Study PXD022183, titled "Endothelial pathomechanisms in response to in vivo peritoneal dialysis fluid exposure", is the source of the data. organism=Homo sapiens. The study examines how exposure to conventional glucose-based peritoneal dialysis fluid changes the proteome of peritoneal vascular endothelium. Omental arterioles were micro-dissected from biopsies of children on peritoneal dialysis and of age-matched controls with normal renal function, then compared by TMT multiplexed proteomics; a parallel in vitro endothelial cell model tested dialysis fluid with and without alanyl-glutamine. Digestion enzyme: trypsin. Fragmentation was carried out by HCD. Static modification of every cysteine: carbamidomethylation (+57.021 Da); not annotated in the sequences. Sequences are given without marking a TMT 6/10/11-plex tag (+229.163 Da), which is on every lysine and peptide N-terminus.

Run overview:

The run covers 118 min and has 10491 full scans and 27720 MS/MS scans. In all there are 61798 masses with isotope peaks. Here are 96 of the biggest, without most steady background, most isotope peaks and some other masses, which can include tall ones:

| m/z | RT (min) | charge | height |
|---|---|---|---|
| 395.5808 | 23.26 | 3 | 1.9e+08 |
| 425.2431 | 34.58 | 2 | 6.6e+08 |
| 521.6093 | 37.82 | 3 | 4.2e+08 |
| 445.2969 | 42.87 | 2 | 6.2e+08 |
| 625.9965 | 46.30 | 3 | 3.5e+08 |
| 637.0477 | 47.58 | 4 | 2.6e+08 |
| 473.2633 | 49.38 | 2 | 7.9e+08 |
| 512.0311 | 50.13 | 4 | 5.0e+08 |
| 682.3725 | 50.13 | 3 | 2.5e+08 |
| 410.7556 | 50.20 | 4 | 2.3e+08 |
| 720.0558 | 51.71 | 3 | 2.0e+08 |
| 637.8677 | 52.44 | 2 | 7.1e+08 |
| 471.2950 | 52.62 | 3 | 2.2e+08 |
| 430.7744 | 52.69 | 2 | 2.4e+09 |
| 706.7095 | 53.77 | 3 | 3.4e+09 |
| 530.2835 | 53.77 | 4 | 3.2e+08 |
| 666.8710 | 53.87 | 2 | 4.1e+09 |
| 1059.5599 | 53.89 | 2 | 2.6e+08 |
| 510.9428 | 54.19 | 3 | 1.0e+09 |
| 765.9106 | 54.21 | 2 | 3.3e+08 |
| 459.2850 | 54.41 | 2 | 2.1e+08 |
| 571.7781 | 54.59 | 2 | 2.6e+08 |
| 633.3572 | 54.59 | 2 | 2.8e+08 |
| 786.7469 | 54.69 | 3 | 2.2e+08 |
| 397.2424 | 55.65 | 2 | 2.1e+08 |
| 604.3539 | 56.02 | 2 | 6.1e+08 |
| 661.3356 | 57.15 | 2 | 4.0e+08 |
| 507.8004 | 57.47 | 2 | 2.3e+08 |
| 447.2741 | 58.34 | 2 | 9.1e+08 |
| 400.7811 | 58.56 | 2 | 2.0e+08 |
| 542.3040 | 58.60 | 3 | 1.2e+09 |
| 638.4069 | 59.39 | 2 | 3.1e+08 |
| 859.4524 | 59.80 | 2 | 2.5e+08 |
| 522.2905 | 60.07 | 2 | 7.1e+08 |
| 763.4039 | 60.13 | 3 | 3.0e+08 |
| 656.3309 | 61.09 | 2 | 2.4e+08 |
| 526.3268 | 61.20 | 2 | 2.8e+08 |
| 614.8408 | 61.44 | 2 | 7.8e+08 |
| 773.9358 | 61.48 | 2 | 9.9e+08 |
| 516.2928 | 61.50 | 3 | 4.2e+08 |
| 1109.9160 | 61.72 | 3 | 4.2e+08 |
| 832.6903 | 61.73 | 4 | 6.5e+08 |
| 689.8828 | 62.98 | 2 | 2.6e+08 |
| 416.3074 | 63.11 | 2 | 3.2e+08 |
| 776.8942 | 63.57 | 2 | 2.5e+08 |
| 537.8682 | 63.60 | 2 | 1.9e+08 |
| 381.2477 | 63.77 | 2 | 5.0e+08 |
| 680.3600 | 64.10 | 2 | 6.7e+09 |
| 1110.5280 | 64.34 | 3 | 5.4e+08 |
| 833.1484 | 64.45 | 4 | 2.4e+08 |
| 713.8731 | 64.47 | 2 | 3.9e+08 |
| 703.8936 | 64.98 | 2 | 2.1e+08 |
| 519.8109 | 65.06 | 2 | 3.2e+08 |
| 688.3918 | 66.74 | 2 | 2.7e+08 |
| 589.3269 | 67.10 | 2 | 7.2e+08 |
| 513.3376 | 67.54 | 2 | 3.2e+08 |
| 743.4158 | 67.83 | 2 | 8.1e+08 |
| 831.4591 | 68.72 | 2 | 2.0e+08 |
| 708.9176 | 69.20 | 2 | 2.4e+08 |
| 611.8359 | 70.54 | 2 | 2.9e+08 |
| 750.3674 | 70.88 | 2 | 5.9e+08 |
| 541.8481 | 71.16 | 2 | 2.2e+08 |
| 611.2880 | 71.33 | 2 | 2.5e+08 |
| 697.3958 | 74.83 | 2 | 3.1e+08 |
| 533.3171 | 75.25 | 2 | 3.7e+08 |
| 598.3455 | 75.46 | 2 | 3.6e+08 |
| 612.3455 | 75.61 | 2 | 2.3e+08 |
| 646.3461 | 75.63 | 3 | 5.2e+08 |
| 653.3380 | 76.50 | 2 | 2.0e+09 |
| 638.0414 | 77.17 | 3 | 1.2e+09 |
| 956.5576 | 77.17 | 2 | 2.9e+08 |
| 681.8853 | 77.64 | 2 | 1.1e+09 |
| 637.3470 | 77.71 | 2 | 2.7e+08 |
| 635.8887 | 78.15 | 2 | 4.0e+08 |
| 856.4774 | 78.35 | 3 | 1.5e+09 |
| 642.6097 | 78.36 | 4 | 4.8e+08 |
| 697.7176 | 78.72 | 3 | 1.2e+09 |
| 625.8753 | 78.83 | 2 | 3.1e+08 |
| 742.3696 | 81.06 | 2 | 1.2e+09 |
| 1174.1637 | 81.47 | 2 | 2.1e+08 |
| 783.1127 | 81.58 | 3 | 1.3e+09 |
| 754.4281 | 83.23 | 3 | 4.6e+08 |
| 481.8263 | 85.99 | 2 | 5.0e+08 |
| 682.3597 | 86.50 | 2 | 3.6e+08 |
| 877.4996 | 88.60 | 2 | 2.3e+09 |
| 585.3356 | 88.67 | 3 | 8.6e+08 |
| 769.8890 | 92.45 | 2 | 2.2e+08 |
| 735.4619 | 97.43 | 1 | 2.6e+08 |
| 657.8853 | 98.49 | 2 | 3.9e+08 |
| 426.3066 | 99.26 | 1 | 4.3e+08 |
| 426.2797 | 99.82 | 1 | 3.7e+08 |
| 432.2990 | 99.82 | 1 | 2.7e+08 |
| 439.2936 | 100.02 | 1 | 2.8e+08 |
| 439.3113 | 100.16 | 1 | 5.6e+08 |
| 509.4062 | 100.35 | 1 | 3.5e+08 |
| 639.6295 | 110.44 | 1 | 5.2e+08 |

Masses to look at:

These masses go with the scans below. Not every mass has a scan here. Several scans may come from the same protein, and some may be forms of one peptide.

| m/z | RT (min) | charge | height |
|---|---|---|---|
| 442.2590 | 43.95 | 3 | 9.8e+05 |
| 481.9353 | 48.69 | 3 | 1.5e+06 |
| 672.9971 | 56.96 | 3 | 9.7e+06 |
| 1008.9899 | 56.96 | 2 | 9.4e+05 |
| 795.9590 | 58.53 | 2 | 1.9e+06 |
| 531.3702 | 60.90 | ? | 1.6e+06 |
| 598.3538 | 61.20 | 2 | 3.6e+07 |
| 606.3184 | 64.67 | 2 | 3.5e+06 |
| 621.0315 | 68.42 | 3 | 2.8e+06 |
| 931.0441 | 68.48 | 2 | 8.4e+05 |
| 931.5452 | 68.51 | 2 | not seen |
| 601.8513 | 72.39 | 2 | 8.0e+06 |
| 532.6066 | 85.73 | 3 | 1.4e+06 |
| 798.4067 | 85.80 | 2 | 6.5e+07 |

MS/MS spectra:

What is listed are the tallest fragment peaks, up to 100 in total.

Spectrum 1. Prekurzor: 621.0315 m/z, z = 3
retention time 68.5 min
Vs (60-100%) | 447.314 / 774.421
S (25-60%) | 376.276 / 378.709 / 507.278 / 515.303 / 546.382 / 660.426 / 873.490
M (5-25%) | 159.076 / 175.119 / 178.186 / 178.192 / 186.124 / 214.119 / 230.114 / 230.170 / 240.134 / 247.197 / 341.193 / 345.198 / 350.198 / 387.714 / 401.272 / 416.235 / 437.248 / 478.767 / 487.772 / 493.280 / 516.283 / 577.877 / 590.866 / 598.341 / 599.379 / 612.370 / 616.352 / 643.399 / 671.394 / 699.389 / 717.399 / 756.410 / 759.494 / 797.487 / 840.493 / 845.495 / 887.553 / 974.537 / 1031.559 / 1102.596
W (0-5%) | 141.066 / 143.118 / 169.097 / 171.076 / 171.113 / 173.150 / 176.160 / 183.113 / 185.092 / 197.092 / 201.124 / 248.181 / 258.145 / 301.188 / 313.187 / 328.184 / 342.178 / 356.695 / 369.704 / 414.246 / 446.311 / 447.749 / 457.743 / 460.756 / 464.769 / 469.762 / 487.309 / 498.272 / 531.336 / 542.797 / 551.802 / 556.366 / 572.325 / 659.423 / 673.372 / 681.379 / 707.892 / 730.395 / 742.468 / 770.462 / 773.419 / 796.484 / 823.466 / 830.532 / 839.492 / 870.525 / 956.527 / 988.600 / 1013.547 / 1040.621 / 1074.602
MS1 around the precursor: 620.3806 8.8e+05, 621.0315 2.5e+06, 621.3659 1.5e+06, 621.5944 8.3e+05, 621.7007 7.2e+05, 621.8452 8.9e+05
Likeliest peptide: DAVTTGVTGAVNVAK (prob. 99%)
From: Perilipin-4 (PLIN4, Q96Q06)
Peaks accounted for: {"y1": 376.276, "y2": 447.314, "y3": 546.382, "y4": 660.426, "y5": 759.494, "y6": 830.532, "y7": 887.553, "y8": 988.600, "b1": 345.198, "b2": 416.235, "b3": 515.303, "b4": 616.352, "b5": 717.399, "b6": 774.421, "b7": 873.490, "b8": 974.537, "b9": 1031.559, "b10": 1102.596, "y4-NH3": 643.399, "y5-NH3": 742.468, "y7-NH3": 870.525, "b4-H2O": 598.341, "b5-H2O": 699.389, "b6-H2O": 756.410, "b8-H2O": 956.527, "b9-H2O": 1013.547, "a3": 487.309, "a7": 845.495, "a10": 1074.602, "int(TG-H2O)": 141.066, "int(AV-CO)": 143.118, "int(TG)": 159.076, "int(AV)": 171.113, "int(VT-H2O)": 183.113, "int(VN-CO)": 186.124, "int(VT)": 201.124, "int(VN)": 214.119, "int(TGA)": 230.114, "int(TGV-H2O)": 240.134, "int(TGV)": 258.145, "int(VNV)": 313.187, "int(GAVN)": 342.178, "tag ion": 230.170}

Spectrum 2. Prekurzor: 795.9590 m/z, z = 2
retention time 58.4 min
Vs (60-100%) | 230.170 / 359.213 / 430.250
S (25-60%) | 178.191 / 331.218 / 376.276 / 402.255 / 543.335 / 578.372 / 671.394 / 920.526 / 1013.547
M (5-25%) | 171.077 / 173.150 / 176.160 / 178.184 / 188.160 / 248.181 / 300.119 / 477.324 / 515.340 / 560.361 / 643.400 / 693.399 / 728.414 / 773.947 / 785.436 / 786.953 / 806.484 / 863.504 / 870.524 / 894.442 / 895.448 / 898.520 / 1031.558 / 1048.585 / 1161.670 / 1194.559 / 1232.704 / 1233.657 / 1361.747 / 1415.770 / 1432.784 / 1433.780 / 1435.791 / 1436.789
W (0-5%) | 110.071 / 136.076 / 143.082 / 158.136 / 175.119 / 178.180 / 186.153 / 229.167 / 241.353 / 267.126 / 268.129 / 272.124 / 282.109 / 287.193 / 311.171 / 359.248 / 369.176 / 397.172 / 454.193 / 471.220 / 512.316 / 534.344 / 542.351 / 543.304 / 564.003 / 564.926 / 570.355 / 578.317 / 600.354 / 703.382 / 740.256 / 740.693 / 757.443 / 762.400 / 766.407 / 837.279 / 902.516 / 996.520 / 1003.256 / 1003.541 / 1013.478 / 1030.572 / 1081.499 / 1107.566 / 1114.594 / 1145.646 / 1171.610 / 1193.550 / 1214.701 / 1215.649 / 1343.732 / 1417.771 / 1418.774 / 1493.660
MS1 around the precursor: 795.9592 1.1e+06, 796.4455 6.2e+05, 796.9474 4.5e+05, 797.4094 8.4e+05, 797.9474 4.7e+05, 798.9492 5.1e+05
Likeliest peptide: EAIQGGLDTTK (prob. 99%)
From: Perilipin-4 (PLIN4, Q96Q06)
Peaks accounted for: {"y1": 376.276, "y2": 477.324, "y3": 578.372, "y4": 693.399, "y5": 806.484, "y6": 863.504, "y7": 920.526, "y8": 1048.585, "y9": 1161.670, "y10": 1232.704, "b1": 359.213, "b2": 430.250, "b3": 543.335, "b4": 671.394, "b5": 728.414, "b6": 785.436, "b7": 898.520, "b8": 1013.547, "b9": 1114.594, "b10": 1215.649, "y1-NH3": 359.248, "y3-H2O": 560.361, "y7-H2O": 902.516, "y8-H2O": 1030.572, "y8-NH3": 1031.558, "y10-H2O": 1214.701, "b8-NH3": 996.520, "a1": 331.218, "a2": 402.255, "a3": 515.340, "a4": 643.400, "a6": 757.443, "a7": 870.524, "precursor-H2O++": 786.953, "tag ion": 230.170}

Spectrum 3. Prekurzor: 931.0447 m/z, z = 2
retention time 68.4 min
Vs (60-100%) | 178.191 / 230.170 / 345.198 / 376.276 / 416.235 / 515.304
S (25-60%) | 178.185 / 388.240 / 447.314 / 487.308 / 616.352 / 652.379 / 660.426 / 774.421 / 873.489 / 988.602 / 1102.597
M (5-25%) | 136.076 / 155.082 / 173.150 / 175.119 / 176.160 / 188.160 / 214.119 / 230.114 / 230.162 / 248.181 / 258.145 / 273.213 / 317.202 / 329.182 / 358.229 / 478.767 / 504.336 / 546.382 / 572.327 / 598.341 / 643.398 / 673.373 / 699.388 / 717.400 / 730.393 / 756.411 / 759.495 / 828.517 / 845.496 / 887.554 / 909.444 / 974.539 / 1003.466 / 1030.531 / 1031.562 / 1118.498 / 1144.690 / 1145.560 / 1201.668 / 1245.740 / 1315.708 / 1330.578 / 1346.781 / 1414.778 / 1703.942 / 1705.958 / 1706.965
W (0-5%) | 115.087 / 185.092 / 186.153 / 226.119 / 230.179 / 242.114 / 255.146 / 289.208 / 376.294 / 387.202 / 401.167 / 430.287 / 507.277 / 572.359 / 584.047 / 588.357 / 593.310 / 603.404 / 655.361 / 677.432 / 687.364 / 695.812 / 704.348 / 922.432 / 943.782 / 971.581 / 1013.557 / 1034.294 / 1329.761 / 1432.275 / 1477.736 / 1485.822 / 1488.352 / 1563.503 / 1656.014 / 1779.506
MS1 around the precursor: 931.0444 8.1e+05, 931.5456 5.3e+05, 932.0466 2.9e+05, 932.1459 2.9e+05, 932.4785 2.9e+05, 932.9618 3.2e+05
The same neutral mass as scan 1, in a different charge state and at about the same time. Recurring here: scan 1's b10, y1, y2, y3, y4, y5, y7 and y8.
Likeliest peptide: DAVTTGVTGAVNVAK (prob. 99%)
From: Perilipin-4 (PLIN4, Q96Q06)
Peaks accounted for: {"y1": 376.276, "y2": 447.314, "y3": 546.382, "y4": 660.426, "y5": 759.495, "y7": 887.554, "y8": 988.602, "y10": 1144.690, "y11": 1245.740, "y12": 1346.781, "b1": 345.198, "b2": 416.235, "b3": 515.304, "b4": 616.352, "b5": 717.400, "b6": 774.421, "b7": 873.489, "b8": 974.539, "b9": 1031.562, "b10": 1102.597, "b11": 1201.668, "b12": 1315.708, "b13": 1414.778, "b14": 1485.822, "y2-NH3": 430.287, "y4-NH3": 643.398, "y8-NH3": 971.581, "y12-NH3": 1329.761, "b4-H2O": 598.341, "b5-H2O": 699.388, "b6-H2O": 756.411, "b9-H2O": 1013.557, "a1": 317.202, "a2": 388.240, "a3": 487.308, "a4": 588.357, "a7": 845.496, "int(VN)": 214.119, "int(TGA)": 230.114, "int(TGV)": 258.145, "int(VTGA)": 329.182, "tag ion": 230.170}

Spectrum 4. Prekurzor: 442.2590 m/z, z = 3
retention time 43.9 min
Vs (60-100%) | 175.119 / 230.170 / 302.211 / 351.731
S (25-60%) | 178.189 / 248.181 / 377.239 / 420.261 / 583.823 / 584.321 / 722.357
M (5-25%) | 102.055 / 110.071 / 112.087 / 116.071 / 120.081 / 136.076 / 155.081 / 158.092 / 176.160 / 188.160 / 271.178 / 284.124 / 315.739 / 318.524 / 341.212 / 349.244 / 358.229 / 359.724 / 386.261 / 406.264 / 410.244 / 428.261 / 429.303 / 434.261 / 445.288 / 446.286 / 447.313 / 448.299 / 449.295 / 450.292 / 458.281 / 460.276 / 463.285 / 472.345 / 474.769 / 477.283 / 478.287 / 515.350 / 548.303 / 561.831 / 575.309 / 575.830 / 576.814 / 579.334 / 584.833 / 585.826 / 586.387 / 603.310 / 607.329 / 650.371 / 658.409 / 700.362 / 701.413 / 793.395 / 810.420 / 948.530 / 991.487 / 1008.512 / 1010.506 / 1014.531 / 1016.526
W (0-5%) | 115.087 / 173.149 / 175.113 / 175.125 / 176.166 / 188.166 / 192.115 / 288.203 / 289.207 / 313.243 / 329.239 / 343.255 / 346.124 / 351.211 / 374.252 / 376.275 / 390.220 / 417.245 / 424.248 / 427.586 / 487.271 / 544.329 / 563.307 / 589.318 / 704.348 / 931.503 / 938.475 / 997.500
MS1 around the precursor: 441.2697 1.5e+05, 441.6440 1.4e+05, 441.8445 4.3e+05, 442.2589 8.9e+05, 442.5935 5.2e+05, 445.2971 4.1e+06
Likeliest peptide: FTEDAKR (prob. 99%)
From: Alpha-1-antichymotrypsin (SERPINA3, P01011)
Peaks accounted for: {"y1": 175.119, "y3++": 302.211, "y4++": 359.724, "y5++": 424.248, "y6": 948.530, "y6++": 474.769, "b1": 377.239, "b2": 478.287, "b3": 607.329, "b4": 722.357, "b5": 793.395, "b6++": 575.830, "y1-NH3": 158.092, "y2-NH3": 515.350, "y3-NH3": 586.387, "y4-NH3": 701.413, "y4-NH3++": 351.211, "y6-NH3": 931.503, "b2-H2O": 460.276, "b3-H2O": 589.318, "b4-H2O": 704.348, "a1": 349.244, "a2": 450.292, "a3": 579.334, "int(TED)": 346.124, "int(DAK)": 544.329, "imm. E": 102.055, "imm. R-NH3": 112.087, "imm. F": 120.081, "tag ion": 230.170}

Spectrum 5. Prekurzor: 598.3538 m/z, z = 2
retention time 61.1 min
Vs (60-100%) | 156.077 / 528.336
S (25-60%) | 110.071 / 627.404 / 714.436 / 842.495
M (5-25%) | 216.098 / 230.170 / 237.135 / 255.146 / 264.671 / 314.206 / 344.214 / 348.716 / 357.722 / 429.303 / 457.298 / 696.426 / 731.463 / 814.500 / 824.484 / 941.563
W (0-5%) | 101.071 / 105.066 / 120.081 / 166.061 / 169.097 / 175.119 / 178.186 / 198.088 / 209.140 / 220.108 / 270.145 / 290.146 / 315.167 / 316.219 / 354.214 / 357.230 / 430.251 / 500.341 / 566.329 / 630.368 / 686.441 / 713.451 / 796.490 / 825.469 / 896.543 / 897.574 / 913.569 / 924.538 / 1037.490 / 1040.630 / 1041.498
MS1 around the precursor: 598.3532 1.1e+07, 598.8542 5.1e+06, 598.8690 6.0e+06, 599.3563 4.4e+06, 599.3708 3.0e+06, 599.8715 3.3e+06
Likeliest peptide: NLAVSQVVH (prob. 99%)
From: Alpha-1-antichymotrypsin (SERPINA3, P01011)
Peaks accounted for: {"y1": 156.077, "y2": 255.146, "y3": 354.214, "b1": 344.214, "b2": 457.298, "b3": 528.336, "b4": 627.404, "b5": 714.436, "b6": 842.495, "b7": 941.563, "b8": 1040.630, "y2-H2O": 237.135, "b5-H2O": 696.426, "b6-H2O": 824.484, "b6-NH3": 825.469, "b7-NH3": 924.538, "a1": 316.219, "a2": 429.303, "a3": 500.341, "a5": 686.441, "a6": 814.500, "a7": 913.569, "int(SQ-H2O)": 198.088, "int(SQ)": 216.098, "int(VSQ)": 315.167, "imm. Q": 101.071, "imm. H": 110.071, "tag ion": 230.170}

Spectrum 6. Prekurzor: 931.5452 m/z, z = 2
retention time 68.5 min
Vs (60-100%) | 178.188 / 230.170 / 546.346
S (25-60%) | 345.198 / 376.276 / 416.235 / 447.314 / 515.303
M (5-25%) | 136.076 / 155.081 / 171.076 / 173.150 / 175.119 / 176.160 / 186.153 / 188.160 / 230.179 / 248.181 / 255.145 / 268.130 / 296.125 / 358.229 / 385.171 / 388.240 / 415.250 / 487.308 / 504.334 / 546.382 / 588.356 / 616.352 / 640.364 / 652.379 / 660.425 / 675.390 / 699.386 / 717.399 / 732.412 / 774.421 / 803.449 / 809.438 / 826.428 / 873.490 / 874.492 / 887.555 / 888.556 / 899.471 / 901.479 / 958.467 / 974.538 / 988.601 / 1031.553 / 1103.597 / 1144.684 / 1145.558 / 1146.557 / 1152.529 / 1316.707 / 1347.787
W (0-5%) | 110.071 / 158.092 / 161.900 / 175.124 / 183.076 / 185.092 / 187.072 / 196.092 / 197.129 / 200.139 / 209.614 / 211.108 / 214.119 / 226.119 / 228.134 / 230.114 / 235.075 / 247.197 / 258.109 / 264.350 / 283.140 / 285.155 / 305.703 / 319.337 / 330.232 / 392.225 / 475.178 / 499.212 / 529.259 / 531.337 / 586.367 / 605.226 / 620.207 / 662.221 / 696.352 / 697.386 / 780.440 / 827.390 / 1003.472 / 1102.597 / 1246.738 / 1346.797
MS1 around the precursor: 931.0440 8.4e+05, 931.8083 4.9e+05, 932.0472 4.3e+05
Likeliest peptide: DAVTTGVTGAVNVAK as its M+1 isotope (prob. 99%)
From: Perilipin-4 (PLIN4, Q96Q06)
Peaks accounted for: {"y1": 376.276, "y2": 447.314, "y3": 546.382, "y4": 660.425, "y7": 887.555, "y8": 988.601, "y10": 1144.684, "y12": 1346.797, "b1": 345.198, "b2": 416.235, "b3": 515.303, "b4": 616.352, "b5": 717.399, "b6": 774.421, "b7": 873.490, "b8": 974.538, "b9": 1031.553, "b10": 1102.597, "b5-H2O": 699.386, "a2": 388.240, "a3": 487.308, "a4": 588.356, "int(GAV)": 228.134, "int(TGA)": 230.114, "int(AVN)": 285.155, "tag ion": 230.170, "b7 isotope": 874.492, "y7 isotope": 888.556, "b10 isotope": 1103.597}

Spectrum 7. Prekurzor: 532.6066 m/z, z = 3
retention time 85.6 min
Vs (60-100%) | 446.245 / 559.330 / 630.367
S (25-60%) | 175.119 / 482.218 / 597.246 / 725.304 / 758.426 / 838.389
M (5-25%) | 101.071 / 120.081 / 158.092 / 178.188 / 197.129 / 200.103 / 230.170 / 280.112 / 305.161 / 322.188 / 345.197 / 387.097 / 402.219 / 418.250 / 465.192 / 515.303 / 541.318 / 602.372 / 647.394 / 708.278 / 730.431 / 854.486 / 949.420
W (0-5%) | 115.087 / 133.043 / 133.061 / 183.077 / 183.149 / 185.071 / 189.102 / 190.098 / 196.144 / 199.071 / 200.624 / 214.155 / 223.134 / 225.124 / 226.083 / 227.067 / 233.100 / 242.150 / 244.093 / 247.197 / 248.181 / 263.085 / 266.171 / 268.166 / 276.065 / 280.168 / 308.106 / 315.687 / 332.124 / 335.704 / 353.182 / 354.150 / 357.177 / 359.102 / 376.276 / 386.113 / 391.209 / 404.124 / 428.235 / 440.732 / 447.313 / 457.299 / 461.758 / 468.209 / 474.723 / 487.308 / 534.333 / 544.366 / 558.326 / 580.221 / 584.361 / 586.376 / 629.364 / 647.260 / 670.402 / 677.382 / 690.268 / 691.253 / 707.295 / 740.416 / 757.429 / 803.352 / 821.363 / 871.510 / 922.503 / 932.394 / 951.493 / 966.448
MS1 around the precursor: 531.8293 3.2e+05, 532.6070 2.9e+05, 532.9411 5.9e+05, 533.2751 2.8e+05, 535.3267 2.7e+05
Likeliest peptide: DTLAQLQDCFR (prob. 99%)
From: Perilipin-4 (PLIN4, Q96Q06)
Peaks accounted for: {"y1": 175.119, "y2": 322.188, "y3": 482.218, "y4": 597.246, "y5": 725.304, "y6": 838.389, "y7": 966.448, "b1": 345.197, "b2": 446.245, "b3": 559.330, "b4": 630.367, "b5": 758.426, "b6": 871.510, "y1-NH3": 158.092, "y2-NH3": 305.161, "y3-NH3": 465.192, "y3-NH3++": 233.100, "y4-NH3": 580.221, "y5-H2O": 707.295, "y5-NH3": 708.278, "y5-H2O++": 354.150, "y6-NH3": 821.363, "y7-NH3": 949.420, "y7-H2O++": 474.723, "b2-H2O": 428.235, "b3-H2O": 541.318, "b5-H2O": 740.416, "b6-NH3": 854.486, "a2": 418.250, "a4": 602.372, "a5": 730.431, "int(AQ)": 200.103, "int(QL-CO)": 214.155, "int(QL)": 242.150, "int(QD)": 244.093, "int(DC)": 276.065, "int(CF-CO)": 280.112, "int(CF)": 308.106, "int(LQD)": 357.177, "int(QDC)": 404.124, "imm. Q": 101.071, "imm. F": 120.081, "imm. C(cam)": 133.043, "tag ion": 230.170}

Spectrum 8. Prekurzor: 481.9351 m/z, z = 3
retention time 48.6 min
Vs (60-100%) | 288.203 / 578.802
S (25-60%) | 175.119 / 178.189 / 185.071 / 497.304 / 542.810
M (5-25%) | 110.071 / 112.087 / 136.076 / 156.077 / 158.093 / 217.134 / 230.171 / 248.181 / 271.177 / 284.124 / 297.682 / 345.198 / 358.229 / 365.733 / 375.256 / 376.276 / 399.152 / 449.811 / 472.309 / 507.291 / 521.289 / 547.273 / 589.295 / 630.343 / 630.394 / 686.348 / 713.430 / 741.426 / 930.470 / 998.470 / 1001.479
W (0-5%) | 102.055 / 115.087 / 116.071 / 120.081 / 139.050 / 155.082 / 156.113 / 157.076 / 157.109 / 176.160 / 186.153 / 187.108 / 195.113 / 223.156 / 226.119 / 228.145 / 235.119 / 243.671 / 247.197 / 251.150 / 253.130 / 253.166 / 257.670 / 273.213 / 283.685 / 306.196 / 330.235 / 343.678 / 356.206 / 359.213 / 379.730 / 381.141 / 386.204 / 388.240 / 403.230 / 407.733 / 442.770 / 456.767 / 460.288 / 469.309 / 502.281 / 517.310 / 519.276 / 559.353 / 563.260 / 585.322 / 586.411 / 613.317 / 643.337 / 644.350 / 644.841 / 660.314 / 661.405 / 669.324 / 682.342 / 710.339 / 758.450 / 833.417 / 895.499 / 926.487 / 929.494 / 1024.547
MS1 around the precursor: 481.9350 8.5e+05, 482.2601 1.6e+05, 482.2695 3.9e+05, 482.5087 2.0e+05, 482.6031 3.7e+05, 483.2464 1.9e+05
Likeliest peptide: QRPFPGEDIR (prob. 99%)
From: NAD-dependent protein deacetylase sirtuin-3, mitochondrial (SIRT3, Q9NTG7)
Peaks accounted for: {"y1": 175.119, "y2": 288.203, "y3": 403.230, "y5": 589.295, "y6": 686.348, "y6++": 343.678, "y7": 833.417, "y8": 930.470, "b1": 358.229, "b2++": 257.670, "b3++": 306.196, "b4": 758.450, "b4++": 379.730, "b6++": 456.767, "b7++": 521.289, "b8++": 578.802, "y1-H2O": 157.109, "y1-NH3": 158.093, "y2-NH3": 271.177, "y3-NH3": 386.204, "y6-NH3": 669.324, "b2-NH3": 497.304, "b3-NH3++": 297.682, "b4-NH3": 741.426, "b6-NH3": 895.499, "b7-NH3": 1024.547, "a1": 330.235, "int(PG)": 155.082, "int(PGE)": 284.124, "int(PGED)": 399.152, "imm. E": 102.055, "imm. R-NH3": 112.087, "imm. F": 120.081, "tag ion": 230.171}

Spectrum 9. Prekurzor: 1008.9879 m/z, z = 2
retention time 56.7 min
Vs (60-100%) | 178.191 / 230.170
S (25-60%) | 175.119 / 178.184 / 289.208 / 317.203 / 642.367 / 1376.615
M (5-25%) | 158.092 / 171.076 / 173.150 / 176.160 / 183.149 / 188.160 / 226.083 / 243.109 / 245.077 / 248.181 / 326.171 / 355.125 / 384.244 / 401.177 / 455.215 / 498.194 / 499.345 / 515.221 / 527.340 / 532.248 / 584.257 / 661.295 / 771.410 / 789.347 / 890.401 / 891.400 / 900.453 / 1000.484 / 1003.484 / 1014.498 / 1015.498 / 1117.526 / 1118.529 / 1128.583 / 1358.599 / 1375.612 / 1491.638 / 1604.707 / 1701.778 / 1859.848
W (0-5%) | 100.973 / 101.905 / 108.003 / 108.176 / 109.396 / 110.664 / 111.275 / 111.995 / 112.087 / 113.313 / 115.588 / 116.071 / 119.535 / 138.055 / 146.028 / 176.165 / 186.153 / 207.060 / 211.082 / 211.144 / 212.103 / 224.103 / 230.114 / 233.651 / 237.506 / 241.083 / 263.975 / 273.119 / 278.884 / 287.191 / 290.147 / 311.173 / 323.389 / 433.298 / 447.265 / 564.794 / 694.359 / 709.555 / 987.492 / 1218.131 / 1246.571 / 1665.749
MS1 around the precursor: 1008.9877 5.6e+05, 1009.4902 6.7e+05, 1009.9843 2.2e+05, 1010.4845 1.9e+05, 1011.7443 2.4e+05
Likeliest peptide: SPLDEENLTQENQDR (prob. 99%)
From: Alpha-1-antichymotrypsin (SERPINA3, P01011)
Peaks accounted for: {"y1": 175.119, "y2": 290.147, "y4": 532.248, "y5": 661.295, "y6": 789.347, "y7": 890.401, "y8": 1003.484, "y9": 1117.526, "y10": 1246.571, "y11": 1375.612, "b1": 317.203, "b3": 527.340, "b4": 642.367, "b5": 771.410, "b6": 900.453, "b7": 1014.498, "y1-NH3": 158.092, "y2-NH3": 273.119, "y3-NH3": 401.177, "y4-NH3": 515.221, "a1": 289.208, "a3": 499.345, "precursor-NH3++": 1000.484, "int(PLD)": 326.171, "int(PLDE)": 455.215, "int(PLDEE)": 584.257, "imm. R-NH3": 112.087, "tag ion": 230.170, "b7 isotope": 1015.498, "y9 isotope": 1118.529}

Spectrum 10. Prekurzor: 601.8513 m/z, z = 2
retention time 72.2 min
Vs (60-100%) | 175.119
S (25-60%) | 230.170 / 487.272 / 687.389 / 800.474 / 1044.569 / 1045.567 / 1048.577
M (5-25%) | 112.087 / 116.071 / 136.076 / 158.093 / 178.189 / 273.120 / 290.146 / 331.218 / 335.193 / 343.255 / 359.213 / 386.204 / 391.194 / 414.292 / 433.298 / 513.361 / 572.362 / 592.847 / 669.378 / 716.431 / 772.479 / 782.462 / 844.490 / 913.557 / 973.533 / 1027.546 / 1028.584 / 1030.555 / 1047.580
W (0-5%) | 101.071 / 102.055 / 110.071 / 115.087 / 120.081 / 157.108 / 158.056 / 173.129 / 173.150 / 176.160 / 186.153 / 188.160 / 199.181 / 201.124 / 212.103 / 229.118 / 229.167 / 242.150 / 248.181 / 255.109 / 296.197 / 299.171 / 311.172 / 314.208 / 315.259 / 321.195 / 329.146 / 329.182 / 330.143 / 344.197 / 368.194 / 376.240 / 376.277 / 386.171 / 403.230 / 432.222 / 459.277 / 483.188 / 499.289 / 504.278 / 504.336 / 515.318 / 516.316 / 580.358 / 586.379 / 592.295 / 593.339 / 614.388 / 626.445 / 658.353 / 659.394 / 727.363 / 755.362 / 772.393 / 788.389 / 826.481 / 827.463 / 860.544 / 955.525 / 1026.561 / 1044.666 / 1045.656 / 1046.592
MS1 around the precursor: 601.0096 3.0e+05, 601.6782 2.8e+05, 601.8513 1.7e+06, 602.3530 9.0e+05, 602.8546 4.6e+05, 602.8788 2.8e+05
Likeliest peptide: EQLSLLDR (prob. 99%)
From: Alpha-1-antichymotrypsin (SERPINA3, P01011)
Peaks accounted for: {"y1": 175.119, "y2": 290.146, "y3": 403.230, "y4": 516.316, "y6": 716.431, "y7": 844.490, "b1": 359.213, "b2": 487.272, "b4": 687.389, "b5": 800.474, "b6": 913.557, "b7": 1028.584, "y1-H2O": 157.108, "y1-NH3": 158.093, "y2-NH3": 273.120, "y3-NH3": 386.204, "y4-NH3": 499.289, "y7-H2O": 826.481, "y7-NH3": 827.463, "b4-H2O": 669.378, "b5-H2O": 782.462, "a1": 331.218, "a2": 459.277, "a3": 572.362, "a4": 659.394, "a5": 772.479, "precursor-H2O++": 592.847, "precursor-NH3++": 593.339, "int(LS-CO)": 173.129, "int(LS)": 201.124, "int(LD)": 229.118, "int(QL)": 242.150, "int(LSL-H2O)": 296.197, "int(QLS-H2O)": 311.172, "int(LSL)": 314.208, "int(QLS)": 329.182, "imm. Q": 101.071, "imm. E": 102.055, "imm. R-NH3": 112.087, "tag ion": 230.170}

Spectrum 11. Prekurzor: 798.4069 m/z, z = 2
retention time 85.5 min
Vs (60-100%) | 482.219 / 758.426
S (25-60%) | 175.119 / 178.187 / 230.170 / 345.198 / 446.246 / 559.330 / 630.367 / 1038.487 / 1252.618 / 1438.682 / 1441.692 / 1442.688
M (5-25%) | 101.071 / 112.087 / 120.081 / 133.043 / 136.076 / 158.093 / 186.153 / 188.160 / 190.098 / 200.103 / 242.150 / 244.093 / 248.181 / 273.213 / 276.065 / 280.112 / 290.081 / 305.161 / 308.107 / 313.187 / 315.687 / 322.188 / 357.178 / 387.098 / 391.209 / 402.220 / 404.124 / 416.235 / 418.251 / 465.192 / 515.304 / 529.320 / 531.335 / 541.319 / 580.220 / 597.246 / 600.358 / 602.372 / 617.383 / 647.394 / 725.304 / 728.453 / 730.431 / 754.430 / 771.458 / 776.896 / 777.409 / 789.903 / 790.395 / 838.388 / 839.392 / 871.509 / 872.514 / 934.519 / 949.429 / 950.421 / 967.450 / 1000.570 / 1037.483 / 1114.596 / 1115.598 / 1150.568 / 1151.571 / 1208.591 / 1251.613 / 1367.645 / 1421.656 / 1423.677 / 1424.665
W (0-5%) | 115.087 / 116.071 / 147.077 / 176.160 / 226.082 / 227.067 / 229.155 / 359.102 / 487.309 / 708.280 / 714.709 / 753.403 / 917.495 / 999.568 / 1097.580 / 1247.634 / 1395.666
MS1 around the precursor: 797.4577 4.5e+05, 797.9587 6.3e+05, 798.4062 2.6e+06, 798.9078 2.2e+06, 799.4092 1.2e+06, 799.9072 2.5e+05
Same neutral mass as scan 7, at another charge and at about the same time. Recurring here: that scan's b5, b6, y1, y2, y3, y4, y5 and y6.
Likeliest peptide: DTLAQLQDCFR (prob. 99%)
From: Perilipin-4 (PLIN4, Q96Q06)
Peaks accounted for: {"y1": 175.119, "y2": 322.188, "y3": 482.219, "y4": 597.246, "y5": 725.304, "y6": 838.388, "y8": 1037.483, "y9": 1150.568, "y10": 1251.613, "b1": 345.198, "b2": 446.246, "b3": 559.330, "b4": 630.367, "b5": 758.426, "b6": 871.509, "b7": 999.568, "b8": 1114.596, "y1-NH3": 158.093, "y2-NH3": 305.161, "y3-NH3": 465.192, "y4-NH3": 580.220, "y5-NH3": 708.280, "y7-NH3": 949.429, "b3-H2O": 541.319, "a2": 418.251, "a3": 531.335, "a4": 602.372, "a5": 730.431, "int(AQ)": 200.103, "int(QL)": 242.150, "int(QD)": 244.093, "int(DC)": 276.065, "int(CF-CO)": 280.112, "int(CF)": 308.107, "int(LAQ)": 313.187, "int(LQD)": 357.178, "int(QDC)": 404.124, "imm. Q": 101.071, "imm. R-NH3": 112.087, "imm. F": 120.081, "imm. C(cam)": 133.043, "tag ion": 230.170, "b6 isotope": 872.514}

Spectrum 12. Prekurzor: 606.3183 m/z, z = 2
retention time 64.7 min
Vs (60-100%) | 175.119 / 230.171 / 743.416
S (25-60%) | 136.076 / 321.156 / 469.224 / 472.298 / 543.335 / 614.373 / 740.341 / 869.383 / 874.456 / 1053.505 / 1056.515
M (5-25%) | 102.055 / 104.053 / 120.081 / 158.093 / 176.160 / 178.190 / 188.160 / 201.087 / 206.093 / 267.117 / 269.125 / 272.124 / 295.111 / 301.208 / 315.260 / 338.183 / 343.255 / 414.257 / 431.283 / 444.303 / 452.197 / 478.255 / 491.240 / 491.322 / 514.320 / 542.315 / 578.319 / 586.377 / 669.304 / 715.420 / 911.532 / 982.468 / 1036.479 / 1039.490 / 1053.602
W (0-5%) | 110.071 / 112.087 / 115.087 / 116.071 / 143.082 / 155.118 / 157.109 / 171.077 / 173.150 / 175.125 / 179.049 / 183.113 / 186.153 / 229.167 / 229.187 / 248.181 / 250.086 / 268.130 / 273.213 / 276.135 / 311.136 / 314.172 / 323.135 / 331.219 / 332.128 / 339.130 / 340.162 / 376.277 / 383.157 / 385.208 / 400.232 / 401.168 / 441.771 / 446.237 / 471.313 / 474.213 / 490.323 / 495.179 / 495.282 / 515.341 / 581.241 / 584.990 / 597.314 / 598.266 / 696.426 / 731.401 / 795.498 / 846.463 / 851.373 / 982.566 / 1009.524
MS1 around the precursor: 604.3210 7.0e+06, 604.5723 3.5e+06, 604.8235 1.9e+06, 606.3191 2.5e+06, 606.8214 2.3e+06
Likeliest peptide: LEAAEMYR (prob. 99%)
From: Uridine 5'-monophosphate synthase (UMPS, P11172)
Peaks accounted for: {"y1": 175.119, "y2": 338.183, "y3": 469.224, "y4": 598.266, "y5": 669.304, "y6": 740.341, "y7": 869.383, "b1": 343.255, "b2": 472.298, "b3": 543.335, "b4": 614.373, "b5": 743.416, "b6": 874.456, "y1-H2O": 157.109, "y1-NH3": 158.093, "y2-NH3": 321.156, "y3-NH3": 452.197, "y4-NH3": 581.241, "y7-H2O": 851.373, "a1": 315.260, "a2": 444.303, "a3": 515.341, "a4": 586.377, "a5": 715.420, "a6": 846.463, "precursor-H2O++": 597.314, "int(AA-CO)": 115.087, "int(AA)": 143.082, "int(EA)": 201.087, "int(MY-CO)": 267.117, "int(EAA)": 272.124, "int(MY)": 295.111, "int(AEM)": 332.128, "int(EAAE)": 401.168, "imm. E": 102.055, "imm. M": 104.053, "imm. R-NH3": 112.087, "imm. Y": 136.076, "tag ion": 230.171}

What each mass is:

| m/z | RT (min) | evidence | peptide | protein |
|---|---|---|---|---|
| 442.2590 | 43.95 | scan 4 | FTEDAKR | SERPINA3 |
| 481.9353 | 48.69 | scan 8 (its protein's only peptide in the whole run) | QRPFPGEDIR | SIRT3 (rests on one peptide) |
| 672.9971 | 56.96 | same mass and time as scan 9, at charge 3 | SPLDEENLTQENQDR | SERPINA3 |
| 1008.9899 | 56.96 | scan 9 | SPLDEENLTQENQDR | SERPINA3 |
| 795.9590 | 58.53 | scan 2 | EAIQGGLDTTK | PLIN4 |
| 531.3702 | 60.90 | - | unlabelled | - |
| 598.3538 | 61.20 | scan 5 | NLAVSQVVH | SERPINA3 |
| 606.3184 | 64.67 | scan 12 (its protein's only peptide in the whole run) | LEAAEMYR | UMPS (rests on one peptide) |
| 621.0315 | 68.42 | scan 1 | DAVTTGVTGAVNVAK | PLIN4 |
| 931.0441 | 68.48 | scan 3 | DAVTTGVTGAVNVAK | PLIN4 |
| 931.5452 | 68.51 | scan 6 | DAVTTGVTGAVNVAK as its M+1 isotope | PLIN4 |
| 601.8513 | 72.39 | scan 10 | EQLSLLDR | SERPINA3 |
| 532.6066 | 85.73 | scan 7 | DTLAQLQDCFR | PLIN4 |
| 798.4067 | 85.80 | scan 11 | DTLAQLQDCFR | PLIN4 |

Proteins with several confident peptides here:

- Scans 1, 2, 3, 6, 7 and 11: 3 peptides of Perilipin-4 (PLIN4, Q96Q06). These scans cover residues 383-393, 962-976 and 1223-1233 of its 1371 residues.
- Scans 4, 5, 9 and 10: 4 peptides of Alpha-1-antichymotrypsin (SERPINA3, P01011). These scans cover residues 27-41, 145-159 and 351-359 of its 423 residues.